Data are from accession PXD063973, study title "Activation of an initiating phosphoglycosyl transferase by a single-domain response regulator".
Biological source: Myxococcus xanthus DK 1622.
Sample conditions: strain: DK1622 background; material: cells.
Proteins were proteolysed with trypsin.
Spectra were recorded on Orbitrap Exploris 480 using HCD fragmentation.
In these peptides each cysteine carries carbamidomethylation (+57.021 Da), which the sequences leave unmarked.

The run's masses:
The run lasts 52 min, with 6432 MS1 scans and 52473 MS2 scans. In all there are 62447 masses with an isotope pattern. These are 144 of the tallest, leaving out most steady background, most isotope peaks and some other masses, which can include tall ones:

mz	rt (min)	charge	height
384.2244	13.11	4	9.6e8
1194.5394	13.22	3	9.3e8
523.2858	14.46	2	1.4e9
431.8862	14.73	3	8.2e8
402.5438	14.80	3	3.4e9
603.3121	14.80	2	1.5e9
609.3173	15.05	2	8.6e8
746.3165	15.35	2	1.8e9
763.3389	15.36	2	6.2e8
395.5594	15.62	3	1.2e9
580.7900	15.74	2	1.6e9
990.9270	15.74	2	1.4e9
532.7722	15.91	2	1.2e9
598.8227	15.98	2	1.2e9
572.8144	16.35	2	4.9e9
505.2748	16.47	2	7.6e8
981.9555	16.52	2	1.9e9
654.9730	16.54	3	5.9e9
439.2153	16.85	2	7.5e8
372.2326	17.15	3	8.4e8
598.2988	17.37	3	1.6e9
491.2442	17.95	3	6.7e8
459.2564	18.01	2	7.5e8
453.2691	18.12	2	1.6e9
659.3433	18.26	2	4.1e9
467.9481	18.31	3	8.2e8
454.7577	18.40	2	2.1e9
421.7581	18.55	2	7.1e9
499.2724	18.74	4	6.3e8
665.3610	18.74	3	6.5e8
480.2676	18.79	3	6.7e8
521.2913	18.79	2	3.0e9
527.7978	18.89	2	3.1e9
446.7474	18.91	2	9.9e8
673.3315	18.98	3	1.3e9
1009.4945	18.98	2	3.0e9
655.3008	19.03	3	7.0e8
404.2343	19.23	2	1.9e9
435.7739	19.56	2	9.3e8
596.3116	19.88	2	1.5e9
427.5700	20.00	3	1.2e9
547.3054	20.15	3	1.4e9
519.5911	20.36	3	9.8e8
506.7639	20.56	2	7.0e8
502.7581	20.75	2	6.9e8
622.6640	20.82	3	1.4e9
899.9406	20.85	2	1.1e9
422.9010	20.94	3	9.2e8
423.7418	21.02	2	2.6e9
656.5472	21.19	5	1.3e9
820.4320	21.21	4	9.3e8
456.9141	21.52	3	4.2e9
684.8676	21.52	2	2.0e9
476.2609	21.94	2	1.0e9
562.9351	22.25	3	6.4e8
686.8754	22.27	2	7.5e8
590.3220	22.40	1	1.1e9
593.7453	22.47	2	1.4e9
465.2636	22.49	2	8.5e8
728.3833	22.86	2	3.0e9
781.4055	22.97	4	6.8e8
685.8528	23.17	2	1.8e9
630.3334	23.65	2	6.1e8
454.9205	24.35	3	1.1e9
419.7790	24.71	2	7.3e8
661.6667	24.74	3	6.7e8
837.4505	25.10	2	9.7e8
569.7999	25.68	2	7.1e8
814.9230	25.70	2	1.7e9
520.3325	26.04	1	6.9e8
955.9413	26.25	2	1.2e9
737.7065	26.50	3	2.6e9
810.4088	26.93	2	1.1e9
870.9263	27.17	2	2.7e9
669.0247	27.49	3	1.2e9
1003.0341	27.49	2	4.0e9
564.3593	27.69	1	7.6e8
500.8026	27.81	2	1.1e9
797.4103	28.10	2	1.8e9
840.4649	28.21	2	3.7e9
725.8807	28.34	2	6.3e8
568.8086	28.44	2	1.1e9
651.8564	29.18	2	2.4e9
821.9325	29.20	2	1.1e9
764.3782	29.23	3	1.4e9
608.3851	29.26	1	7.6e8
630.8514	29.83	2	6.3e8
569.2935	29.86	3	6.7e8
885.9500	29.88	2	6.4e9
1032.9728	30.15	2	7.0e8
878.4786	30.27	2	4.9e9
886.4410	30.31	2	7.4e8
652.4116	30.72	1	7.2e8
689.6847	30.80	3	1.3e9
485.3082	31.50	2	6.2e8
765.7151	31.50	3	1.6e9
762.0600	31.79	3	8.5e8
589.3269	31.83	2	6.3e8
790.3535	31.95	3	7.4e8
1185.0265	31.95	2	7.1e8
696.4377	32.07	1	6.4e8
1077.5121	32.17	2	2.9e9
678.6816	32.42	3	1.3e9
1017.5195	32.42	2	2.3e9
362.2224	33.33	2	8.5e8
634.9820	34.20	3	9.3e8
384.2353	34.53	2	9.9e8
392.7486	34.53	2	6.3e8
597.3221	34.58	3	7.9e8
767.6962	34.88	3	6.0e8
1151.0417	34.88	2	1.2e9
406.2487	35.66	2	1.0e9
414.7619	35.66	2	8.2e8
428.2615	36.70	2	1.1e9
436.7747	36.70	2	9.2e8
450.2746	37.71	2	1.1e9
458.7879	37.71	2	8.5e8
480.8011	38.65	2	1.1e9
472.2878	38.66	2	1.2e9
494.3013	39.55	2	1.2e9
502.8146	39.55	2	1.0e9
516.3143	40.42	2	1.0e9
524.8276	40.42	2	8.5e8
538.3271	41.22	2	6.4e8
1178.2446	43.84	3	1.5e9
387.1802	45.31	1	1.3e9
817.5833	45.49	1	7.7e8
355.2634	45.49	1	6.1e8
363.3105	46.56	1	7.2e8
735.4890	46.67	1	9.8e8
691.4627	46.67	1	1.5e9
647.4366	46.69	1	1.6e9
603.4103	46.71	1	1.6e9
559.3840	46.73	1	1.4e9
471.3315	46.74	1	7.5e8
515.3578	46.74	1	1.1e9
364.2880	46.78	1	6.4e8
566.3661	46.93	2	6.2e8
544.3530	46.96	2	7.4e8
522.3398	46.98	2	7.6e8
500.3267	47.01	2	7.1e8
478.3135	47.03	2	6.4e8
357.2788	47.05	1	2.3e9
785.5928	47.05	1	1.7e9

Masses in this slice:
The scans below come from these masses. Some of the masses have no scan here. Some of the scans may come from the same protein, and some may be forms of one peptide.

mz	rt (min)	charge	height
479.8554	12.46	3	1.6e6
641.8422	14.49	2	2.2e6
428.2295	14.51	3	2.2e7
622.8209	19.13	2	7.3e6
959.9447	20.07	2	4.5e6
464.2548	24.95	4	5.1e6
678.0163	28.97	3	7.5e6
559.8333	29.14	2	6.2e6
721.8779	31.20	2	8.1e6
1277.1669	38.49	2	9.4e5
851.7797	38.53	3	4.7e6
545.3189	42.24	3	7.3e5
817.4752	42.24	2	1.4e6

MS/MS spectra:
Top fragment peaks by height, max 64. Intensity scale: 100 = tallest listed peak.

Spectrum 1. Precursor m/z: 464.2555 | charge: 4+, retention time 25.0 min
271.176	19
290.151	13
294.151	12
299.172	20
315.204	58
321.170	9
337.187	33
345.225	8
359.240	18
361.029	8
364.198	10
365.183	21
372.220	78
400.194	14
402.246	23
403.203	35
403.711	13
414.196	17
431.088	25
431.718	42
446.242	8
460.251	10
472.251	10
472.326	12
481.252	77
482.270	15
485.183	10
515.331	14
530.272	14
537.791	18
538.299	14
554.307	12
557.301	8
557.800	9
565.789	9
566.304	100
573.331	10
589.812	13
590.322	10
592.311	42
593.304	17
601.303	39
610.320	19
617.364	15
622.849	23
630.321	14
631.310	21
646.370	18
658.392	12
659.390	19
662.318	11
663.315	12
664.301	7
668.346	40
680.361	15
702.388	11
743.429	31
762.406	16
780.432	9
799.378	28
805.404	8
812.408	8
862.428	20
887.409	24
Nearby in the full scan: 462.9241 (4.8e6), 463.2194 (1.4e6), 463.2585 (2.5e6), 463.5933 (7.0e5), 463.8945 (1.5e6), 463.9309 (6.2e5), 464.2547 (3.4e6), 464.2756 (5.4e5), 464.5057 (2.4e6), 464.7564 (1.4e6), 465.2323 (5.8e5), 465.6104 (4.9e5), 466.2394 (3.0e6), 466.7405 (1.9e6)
Sequence: QPGVLDLGIVGHGEGIHR
Probability: 0.90
Annotated peaks: 668.346 y6, 805.404 y7, 403.203 y7++, 862.428 y8, 431.718 y8++, 481.252 y9++, 321.170 y9+++, 537.791 y10++, 566.304 y11++, 622.849 y12++, 680.361 y13++, 610.320 b6, 780.432 b8, 472.251 y9-H2O++, 557.301 y11-H2O++, 364.198 b4-H2O, 365.183 b4-NH3, 592.311 b6-H2O, 557.800 y11-H2O++ isotope

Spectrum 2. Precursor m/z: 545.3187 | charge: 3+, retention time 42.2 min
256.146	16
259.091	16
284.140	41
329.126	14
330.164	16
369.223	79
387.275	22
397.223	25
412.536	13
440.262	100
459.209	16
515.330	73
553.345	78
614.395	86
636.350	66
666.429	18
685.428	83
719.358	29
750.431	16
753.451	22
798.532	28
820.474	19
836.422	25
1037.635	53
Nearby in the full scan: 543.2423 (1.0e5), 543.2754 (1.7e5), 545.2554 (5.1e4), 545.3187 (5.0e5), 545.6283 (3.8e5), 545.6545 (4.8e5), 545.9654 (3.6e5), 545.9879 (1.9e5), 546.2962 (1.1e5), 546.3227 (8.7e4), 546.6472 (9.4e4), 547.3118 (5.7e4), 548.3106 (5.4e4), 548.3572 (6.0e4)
Sequence: AEPWLPAALAVQLVR
Probability: 0.90
Annotated peaks: 387.275 y3, 515.330 y4, 614.395 y5, 685.428 y6, 798.532 y7, 1037.635 y10, 836.422 b8, 397.223 internal PWL, 636.350 internal PWLPAA
Further peaks fit a co-eluting peptide: TVEELFYSLLAPPR, 3+, precursor 545.63. Ions: 330.164 b3, 369.223 y3, 440.262 y4, 459.209 b4, 553.345 y5, 666.429 y6, 719.358 b6

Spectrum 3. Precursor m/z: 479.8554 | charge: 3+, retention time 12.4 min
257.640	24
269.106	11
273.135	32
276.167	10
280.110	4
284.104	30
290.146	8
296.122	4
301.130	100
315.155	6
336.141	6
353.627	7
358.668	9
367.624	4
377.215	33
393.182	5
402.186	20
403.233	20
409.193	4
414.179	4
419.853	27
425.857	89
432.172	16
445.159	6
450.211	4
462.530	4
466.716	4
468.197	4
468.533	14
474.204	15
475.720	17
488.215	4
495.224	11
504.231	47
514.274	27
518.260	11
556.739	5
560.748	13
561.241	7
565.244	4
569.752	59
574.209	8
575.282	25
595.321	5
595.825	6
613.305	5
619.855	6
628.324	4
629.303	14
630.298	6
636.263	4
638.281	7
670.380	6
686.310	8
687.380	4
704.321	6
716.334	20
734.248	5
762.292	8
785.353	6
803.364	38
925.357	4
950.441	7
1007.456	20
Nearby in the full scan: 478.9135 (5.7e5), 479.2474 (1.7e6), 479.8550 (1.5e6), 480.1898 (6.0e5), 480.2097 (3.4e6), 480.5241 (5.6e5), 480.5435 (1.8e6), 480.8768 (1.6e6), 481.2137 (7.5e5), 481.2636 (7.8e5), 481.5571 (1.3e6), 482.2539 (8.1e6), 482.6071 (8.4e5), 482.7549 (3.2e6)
Sequence: CFHECEGDLDR
Probability: 0.90
Annotated peaks: 290.146 y2, 403.233 y3, 518.260 y4, 575.282 y5, 704.321 y6, 574.209 b4, 734.248 b5, 367.624 b5++, 686.310 y6-H2O, 280.110 a2
Further peaks fit a co-eluting peptide: YHMGFSSDHTTR, 3+, precursor 480.21. Ions: 276.167 y2, 301.130 b2, 377.215 y3, 432.172 b3, 514.274 y4, 629.303 y5, 636.263 b5, 716.334 y6, 803.364 y7, 925.357 b8, 950.441 y8, 1007.456 y9

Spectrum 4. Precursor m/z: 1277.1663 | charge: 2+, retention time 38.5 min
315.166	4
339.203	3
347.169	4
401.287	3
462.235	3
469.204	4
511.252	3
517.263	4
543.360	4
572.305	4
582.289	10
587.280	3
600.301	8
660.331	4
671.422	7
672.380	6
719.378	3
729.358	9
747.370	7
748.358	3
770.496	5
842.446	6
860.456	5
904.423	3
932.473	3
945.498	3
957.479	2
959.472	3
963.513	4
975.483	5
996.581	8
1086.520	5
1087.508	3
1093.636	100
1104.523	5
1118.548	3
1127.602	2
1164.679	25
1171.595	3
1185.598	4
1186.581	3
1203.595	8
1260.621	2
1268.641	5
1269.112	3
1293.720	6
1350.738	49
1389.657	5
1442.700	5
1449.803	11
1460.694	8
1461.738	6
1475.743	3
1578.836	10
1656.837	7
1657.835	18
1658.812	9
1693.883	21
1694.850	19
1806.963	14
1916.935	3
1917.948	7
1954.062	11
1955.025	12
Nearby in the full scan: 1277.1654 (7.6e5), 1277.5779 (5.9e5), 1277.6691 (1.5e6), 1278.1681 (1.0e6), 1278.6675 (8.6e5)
Sequence: AAEGGTLFLDEVGEAPPEVQAALLR
Probability: 0.99
Annotated peaks: 401.287 y3, 543.360 y5, 671.422 y6, 770.496 y7, 996.581 y9, 1093.636 y10, 1164.679 y11, 1293.720 y12, 1350.738 y13, 1449.803 y14, 1578.836 y15, 1693.883 y16, 1806.963 y17, 600.301 b7, 747.370 b8, 860.456 b9, 975.483 b10, 1104.523 b11, 1203.595 b12, 1260.621 b13, 1389.657 b14, 1460.694 b15, 469.204 b6-H2O, 582.289 b7-H2O, 729.358 b8-H2O, 842.446 b9-H2O, 957.479 b10-H2O, 1086.520 b11-H2O, 1185.598 b12-H2O, 1442.700 b15-H2O, 572.305 a7, 719.378 a8, 1268.641 prec-NH3++

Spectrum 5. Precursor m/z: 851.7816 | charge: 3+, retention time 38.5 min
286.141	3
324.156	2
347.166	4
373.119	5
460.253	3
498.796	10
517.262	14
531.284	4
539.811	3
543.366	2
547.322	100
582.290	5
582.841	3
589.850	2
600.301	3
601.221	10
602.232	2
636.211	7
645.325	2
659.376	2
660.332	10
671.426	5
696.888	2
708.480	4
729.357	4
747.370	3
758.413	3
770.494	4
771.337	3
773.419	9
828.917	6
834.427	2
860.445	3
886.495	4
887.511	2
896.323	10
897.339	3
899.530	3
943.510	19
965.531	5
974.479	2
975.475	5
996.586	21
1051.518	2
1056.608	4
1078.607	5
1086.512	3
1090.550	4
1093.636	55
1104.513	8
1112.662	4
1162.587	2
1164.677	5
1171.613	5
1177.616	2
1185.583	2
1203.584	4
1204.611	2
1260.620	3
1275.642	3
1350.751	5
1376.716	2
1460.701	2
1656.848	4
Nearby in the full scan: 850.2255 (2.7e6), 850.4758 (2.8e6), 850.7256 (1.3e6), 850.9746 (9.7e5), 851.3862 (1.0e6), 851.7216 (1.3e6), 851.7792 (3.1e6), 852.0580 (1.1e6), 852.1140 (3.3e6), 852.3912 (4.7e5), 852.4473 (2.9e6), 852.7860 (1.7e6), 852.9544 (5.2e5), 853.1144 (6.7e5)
Same neutral mass as scan 4, in a different charge state and at about the same time. Shared peaks include that scan's b15, y5, y6, y7, y9, y10, y11 and y13.
Sequence: AAEGGTLFLDEVGEAPPEVQAALLR
Probability: 0.99
Annotated peaks: 543.366 y5, 671.426 y6, 770.494 y7, 899.530 y8, 996.586 y9, 498.796 y9++, 1093.636 y10, 547.322 y10++, 1164.677 y11, 582.841 y11++, 1350.751 y13, 600.301 b7, 747.370 b8, 860.445 b9, 975.475 b10, 1104.513 b11, 1203.584 b12, 1260.620 b13, 1460.701 b15, 582.290 b7-H2O, 729.357 b8-H2O, 1086.512 b11-H2O, 1185.583 b12-H2O, 286.141 internal EVG, 324.156 internal PPE
Further peaks fit a co-eluting peptide: M[Oxidation]VCDNPYPCDLDLGLIEAIGDR, 3+, precursor 851.38. Ions: 347.166 y3, 460.253 y4, 636.211 b5, 660.332 y6, 773.419 y7, 886.495 y8, 1056.608 y10

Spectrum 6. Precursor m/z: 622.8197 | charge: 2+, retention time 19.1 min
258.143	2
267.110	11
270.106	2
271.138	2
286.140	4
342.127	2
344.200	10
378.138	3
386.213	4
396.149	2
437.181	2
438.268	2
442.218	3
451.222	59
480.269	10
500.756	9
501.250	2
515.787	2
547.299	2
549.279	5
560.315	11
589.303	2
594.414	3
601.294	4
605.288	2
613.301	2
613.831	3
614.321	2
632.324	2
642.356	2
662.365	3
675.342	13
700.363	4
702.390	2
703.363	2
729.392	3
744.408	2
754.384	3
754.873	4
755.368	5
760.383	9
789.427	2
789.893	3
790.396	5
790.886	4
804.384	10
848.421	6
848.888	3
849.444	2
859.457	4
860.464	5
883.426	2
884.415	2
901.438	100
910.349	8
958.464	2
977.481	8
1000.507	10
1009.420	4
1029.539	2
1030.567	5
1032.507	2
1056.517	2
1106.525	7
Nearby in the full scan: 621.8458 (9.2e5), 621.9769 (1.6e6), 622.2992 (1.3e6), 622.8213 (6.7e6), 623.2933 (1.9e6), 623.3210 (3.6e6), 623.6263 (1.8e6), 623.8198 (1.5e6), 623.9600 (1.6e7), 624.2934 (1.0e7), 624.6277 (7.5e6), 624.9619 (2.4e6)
Sequence: MLVPEDGTQVR
Probability: 0.99
Annotated peaks: 560.315 y5, 675.342 y6, 804.384 y7, 901.438 y8, 451.222 y8++, 1000.507 y9, 500.756 y9++, 344.200 b3, 883.426 y8-H2O, 884.415 y8-NH3, 442.218 y8-H2O++, 342.127 internal PED

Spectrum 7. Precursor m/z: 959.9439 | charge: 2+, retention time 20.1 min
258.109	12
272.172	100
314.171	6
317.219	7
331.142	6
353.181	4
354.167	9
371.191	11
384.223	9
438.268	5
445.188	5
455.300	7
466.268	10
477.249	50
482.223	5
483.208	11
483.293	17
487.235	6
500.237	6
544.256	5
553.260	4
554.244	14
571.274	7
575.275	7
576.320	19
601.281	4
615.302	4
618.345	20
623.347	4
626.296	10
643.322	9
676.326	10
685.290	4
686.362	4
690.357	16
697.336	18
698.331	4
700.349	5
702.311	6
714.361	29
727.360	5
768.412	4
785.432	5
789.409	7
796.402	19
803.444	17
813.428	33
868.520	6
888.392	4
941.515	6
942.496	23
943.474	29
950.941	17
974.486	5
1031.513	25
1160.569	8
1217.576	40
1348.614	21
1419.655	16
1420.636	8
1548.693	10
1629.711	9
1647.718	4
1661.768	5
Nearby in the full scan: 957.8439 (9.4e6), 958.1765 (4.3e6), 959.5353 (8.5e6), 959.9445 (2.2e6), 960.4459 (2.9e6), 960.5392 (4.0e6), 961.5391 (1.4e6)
Sequence: QELEAMGEGGQLTTSDPR
Probability: 0.99
Annotated peaks: 272.172 y2, 575.275 y5, 676.326 y6, 789.409 y7, 974.486 y9, 1031.513 y10, 1160.569 y11, 1217.576 y12, 1348.614 y13, 1419.655 y14, 1548.693 y15, 1661.768 y16, 258.109 b2, 371.191 b3, 500.237 b4, 571.274 b5, 702.311 b6, 1647.718 b16, 353.181 b3-H2O, 354.167 b3-NH3, 482.223 b4-H2O, 483.208 b4-NH3, 553.260 b5-H2O, 554.244 b5-NH3, 685.290 b6-NH3, 1629.711 b16-H2O, 950.941 prec-H2O++, 314.171 internal LEA

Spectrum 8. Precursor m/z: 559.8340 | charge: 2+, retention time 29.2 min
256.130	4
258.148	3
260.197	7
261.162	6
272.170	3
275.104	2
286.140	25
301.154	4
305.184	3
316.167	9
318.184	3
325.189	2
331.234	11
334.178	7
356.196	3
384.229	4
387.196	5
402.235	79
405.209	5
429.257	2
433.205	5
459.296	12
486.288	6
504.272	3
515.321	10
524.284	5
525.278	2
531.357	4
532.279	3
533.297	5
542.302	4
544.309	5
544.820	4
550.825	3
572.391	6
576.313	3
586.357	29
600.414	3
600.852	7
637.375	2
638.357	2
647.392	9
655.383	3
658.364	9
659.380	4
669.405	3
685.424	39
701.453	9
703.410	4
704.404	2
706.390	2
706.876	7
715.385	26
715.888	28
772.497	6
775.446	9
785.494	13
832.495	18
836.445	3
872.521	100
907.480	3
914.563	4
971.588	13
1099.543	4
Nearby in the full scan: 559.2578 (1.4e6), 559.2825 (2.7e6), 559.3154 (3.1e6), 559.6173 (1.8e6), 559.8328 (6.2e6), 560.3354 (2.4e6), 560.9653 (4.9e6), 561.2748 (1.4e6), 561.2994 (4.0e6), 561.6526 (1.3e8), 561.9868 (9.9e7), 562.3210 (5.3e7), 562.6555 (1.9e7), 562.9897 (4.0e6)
Sequence: FVSVNLGALAK
Probability: 0.98
Annotated peaks: 331.234 y3, 459.296 y5, 785.494 y8, 872.521 y9, 971.588 y10, 334.178 b3, 669.405 y7-NH3, 316.167 b3-H2O, 550.825 prec-H2O++, 301.154 internal SVN, 356.196 internal NLGA

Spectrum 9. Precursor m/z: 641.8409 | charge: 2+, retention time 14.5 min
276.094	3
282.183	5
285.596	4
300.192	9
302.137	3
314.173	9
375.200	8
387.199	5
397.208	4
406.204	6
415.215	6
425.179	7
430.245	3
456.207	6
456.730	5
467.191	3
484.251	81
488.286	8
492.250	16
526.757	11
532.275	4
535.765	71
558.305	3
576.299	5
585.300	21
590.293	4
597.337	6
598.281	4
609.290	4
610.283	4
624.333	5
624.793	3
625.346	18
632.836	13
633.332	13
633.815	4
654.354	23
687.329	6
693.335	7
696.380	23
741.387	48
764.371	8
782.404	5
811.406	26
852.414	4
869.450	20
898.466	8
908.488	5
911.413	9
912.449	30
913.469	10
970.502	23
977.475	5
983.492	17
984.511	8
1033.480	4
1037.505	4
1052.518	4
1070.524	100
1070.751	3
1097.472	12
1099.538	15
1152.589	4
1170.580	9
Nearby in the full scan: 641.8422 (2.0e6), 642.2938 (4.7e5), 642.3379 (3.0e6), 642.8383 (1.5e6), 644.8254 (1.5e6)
Sequence: LVSATDAHLEAR
Probability: 0.99
Annotated peaks: 375.200 y3, 488.286 y4, 625.346 y5, 696.380 y6, 811.406 y7, 406.204 y7++, 912.449 y8, 456.730 y8++, 983.492 y9, 492.250 y9++, 1070.524 y10, 535.765 y10++, 585.300 y11++, 300.192 b3, 908.488 b9, 1052.518 y10-H2O, 526.757 y10-H2O++, 576.299 y11-H2O++, 282.183 b3-H2O, 632.836 prec-H2O++, 633.332 prec-NH3++, 314.173 internal LEA, 425.179 internal TDAH

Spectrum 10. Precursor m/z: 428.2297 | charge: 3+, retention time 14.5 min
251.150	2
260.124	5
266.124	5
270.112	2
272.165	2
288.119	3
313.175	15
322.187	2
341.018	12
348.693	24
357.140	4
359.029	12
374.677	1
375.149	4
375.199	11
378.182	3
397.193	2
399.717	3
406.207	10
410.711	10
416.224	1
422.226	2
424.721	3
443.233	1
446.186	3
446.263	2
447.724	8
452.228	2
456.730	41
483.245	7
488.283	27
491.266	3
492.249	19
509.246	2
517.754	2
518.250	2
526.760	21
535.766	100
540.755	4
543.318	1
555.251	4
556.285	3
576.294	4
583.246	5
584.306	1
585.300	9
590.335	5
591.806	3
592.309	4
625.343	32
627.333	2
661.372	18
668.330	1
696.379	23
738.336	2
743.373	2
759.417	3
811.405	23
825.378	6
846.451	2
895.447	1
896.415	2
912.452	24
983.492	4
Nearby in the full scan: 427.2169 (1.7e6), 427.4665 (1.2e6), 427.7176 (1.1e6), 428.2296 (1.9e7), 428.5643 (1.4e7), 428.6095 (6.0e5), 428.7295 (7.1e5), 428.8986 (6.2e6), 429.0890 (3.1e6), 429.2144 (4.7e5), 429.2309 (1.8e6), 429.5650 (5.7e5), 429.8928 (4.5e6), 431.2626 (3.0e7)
The same neutral mass as scan 9, at another charge and at about the same time. Recurring here: scan 9's y7, y7++, y8, y8++, y9, y9++, y10++ and y11++.
Sequence: LVSATDAHLEAR
Probability: 0.99
Annotated peaks: 375.199 y3, 488.283 y4, 625.343 y5, 313.175 y5++, 696.379 y6, 348.693 y6++, 811.405 y7, 406.207 y7++, 912.452 y8, 456.730 y8++, 983.492 y9, 492.249 y9++, 535.766 y10++, 585.300 y11++, 447.724 y8-H2O++, 483.245 y9-H2O++, 526.760 y10-H2O++, 576.294 y11-H2O++, 422.226 prec-H2O+++, 251.150 internal HL, 260.124 internal SAT, 288.119 internal ATD, 322.187 internal AHL, 375.149 internal SATD

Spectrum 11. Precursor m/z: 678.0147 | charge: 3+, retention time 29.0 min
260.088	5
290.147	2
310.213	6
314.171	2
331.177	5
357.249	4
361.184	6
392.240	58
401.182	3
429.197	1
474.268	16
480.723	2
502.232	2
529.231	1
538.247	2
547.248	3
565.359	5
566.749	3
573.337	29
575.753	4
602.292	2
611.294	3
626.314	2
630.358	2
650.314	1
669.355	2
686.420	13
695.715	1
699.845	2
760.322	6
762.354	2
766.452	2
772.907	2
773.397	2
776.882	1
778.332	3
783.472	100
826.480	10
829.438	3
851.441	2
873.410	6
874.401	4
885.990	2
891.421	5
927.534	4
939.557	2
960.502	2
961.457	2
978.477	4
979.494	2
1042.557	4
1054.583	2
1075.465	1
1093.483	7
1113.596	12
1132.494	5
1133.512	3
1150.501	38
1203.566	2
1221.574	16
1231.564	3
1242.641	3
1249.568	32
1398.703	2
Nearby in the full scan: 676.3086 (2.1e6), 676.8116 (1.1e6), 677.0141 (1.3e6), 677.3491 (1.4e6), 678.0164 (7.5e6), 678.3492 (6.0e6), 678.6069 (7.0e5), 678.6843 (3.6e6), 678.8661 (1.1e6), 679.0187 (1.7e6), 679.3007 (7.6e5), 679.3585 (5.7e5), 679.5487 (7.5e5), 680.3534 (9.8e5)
Sequence: EFSREELSDGVPLVLADR
Probability: 0.99
Annotated peaks: 290.147 y2, 361.184 y3, 474.268 y4, 573.337 y5, 686.420 y6, 783.472 y7, 392.240 y7++, 939.557 y9, 1054.583 y10, 778.332 b6, 891.421 b7, 1093.483 b9, 547.248 b9++, 1150.501 b10, 575.753 b10++, 1249.568 b11, 766.452 y7-NH3, 760.322 b6-H2O, 873.410 b7-H2O, 874.401 b7-NH3, 480.723 b8-H2O++, 1075.465 b9-H2O, 538.247 b9-H2O++, 1132.494 b10-H2O, 566.749 b10-H2O++, 1231.564 b11-H2O, 1221.574 a11, 260.088 internal SDG, 310.213 internal VPL

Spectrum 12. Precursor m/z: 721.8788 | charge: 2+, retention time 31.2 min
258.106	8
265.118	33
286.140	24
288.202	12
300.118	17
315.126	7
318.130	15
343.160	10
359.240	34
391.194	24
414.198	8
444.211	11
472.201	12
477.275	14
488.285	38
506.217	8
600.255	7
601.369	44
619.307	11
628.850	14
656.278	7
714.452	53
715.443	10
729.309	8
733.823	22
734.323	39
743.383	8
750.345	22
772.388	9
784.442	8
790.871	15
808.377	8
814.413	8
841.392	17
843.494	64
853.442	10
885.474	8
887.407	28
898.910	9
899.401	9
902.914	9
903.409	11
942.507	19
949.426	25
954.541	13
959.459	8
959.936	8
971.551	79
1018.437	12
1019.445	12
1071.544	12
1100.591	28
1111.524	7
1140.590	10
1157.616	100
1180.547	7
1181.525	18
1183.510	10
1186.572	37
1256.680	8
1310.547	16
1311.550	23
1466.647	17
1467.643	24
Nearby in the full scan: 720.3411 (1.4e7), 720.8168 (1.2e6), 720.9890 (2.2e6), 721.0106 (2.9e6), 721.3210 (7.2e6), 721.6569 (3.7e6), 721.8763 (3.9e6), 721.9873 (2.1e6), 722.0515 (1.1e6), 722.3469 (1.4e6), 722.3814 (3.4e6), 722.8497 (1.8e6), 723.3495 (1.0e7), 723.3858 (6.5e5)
Sequence: ADVGEQELLEALR
Probability: 0.99
Annotated peaks: 288.202 y2, 359.240 y3, 488.285 y4, 601.369 y5, 714.452 y6, 843.494 y7, 971.551 y8, 1100.591 y9, 1157.616 y10, 1256.680 y11, 628.850 y11++, 286.140 b3, 343.160 b4, 472.201 b5, 600.255 b6, 729.309 b7, 954.541 y8-NH3, 477.275 y8-H2O++, 1140.590 y10-NH3, 444.211 a5, 258.106 internal EQ, 414.198 internal VGEQ

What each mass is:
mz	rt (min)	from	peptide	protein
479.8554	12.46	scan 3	CFHECEGDLDR	Sigma-54 dependent transcriptional regulator, Fis family (Q1D2C0)
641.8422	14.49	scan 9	LVSATDAHLEAR	Sigma-54 dependent transcriptional regulator, Fis family (Q1D2C0)
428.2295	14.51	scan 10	LVSATDAHLEAR	Sigma-54 dependent transcriptional regulator, Fis family (Q1D2C0)
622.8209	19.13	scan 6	MLVPEDGTQVR	Sigma-54 dependent transcriptional regulator, Fis family (Q1D2C0)
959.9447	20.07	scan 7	QELEAMGEGGQLTTSDPR	Sigma-54 dependent transcriptional regulator, Fis family (Q1D2C0)
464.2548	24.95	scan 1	QPGVLDLGIVGHGEGIHR	Sigma-54 dependent transcriptional regulator, Fis family (Q1D2C0)
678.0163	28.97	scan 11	EFSREELSDGVPLVLADR	Sigma-54 dependent transcriptional regulator, Fis family (Q1D2C0)
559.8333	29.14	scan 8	FVSVNLGALAK	Sigma-54 dependent transcriptional regulator, Fis family (Q1D2C0)
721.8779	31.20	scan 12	ADVGEQELLEALR	Sigma-54 dependent transcriptional regulator, Fis family (Q1D2C0)
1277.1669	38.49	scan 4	AAEGGTLFLDEVGEAPPEVQAALLR	Sigma-54 dependent transcriptional regulator, Fis family (Q1D2C0)
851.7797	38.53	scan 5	AAEGGTLFLDEVGEAPPEVQAALLR	Sigma-54 dependent transcriptional regulator, Fis family (Q1D2C0)
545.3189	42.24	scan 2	AEPWLPAALAVQLVR	Sigma-54 dependent transcriptional regulator, Fis family (Q1D2C0)
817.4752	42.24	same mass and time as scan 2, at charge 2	AEPWLPAALAVQLVR	Sigma-54 dependent transcriptional regulator, Fis family (Q1D2C0)

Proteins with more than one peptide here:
- Scans 1, 2, 3, 4, 5, 6, 7, 8, 9, 10, 11 and 12: 10 peptides of Sigma-54 dependent transcriptional regulator, Fis family (MXAN_5048, Q1D2C0). These scans cover residues 91-101, 112-129, 142-159, 202-212, 240-264, 286-297, 338-370, 439-451 and 495-505 of its 529 residues.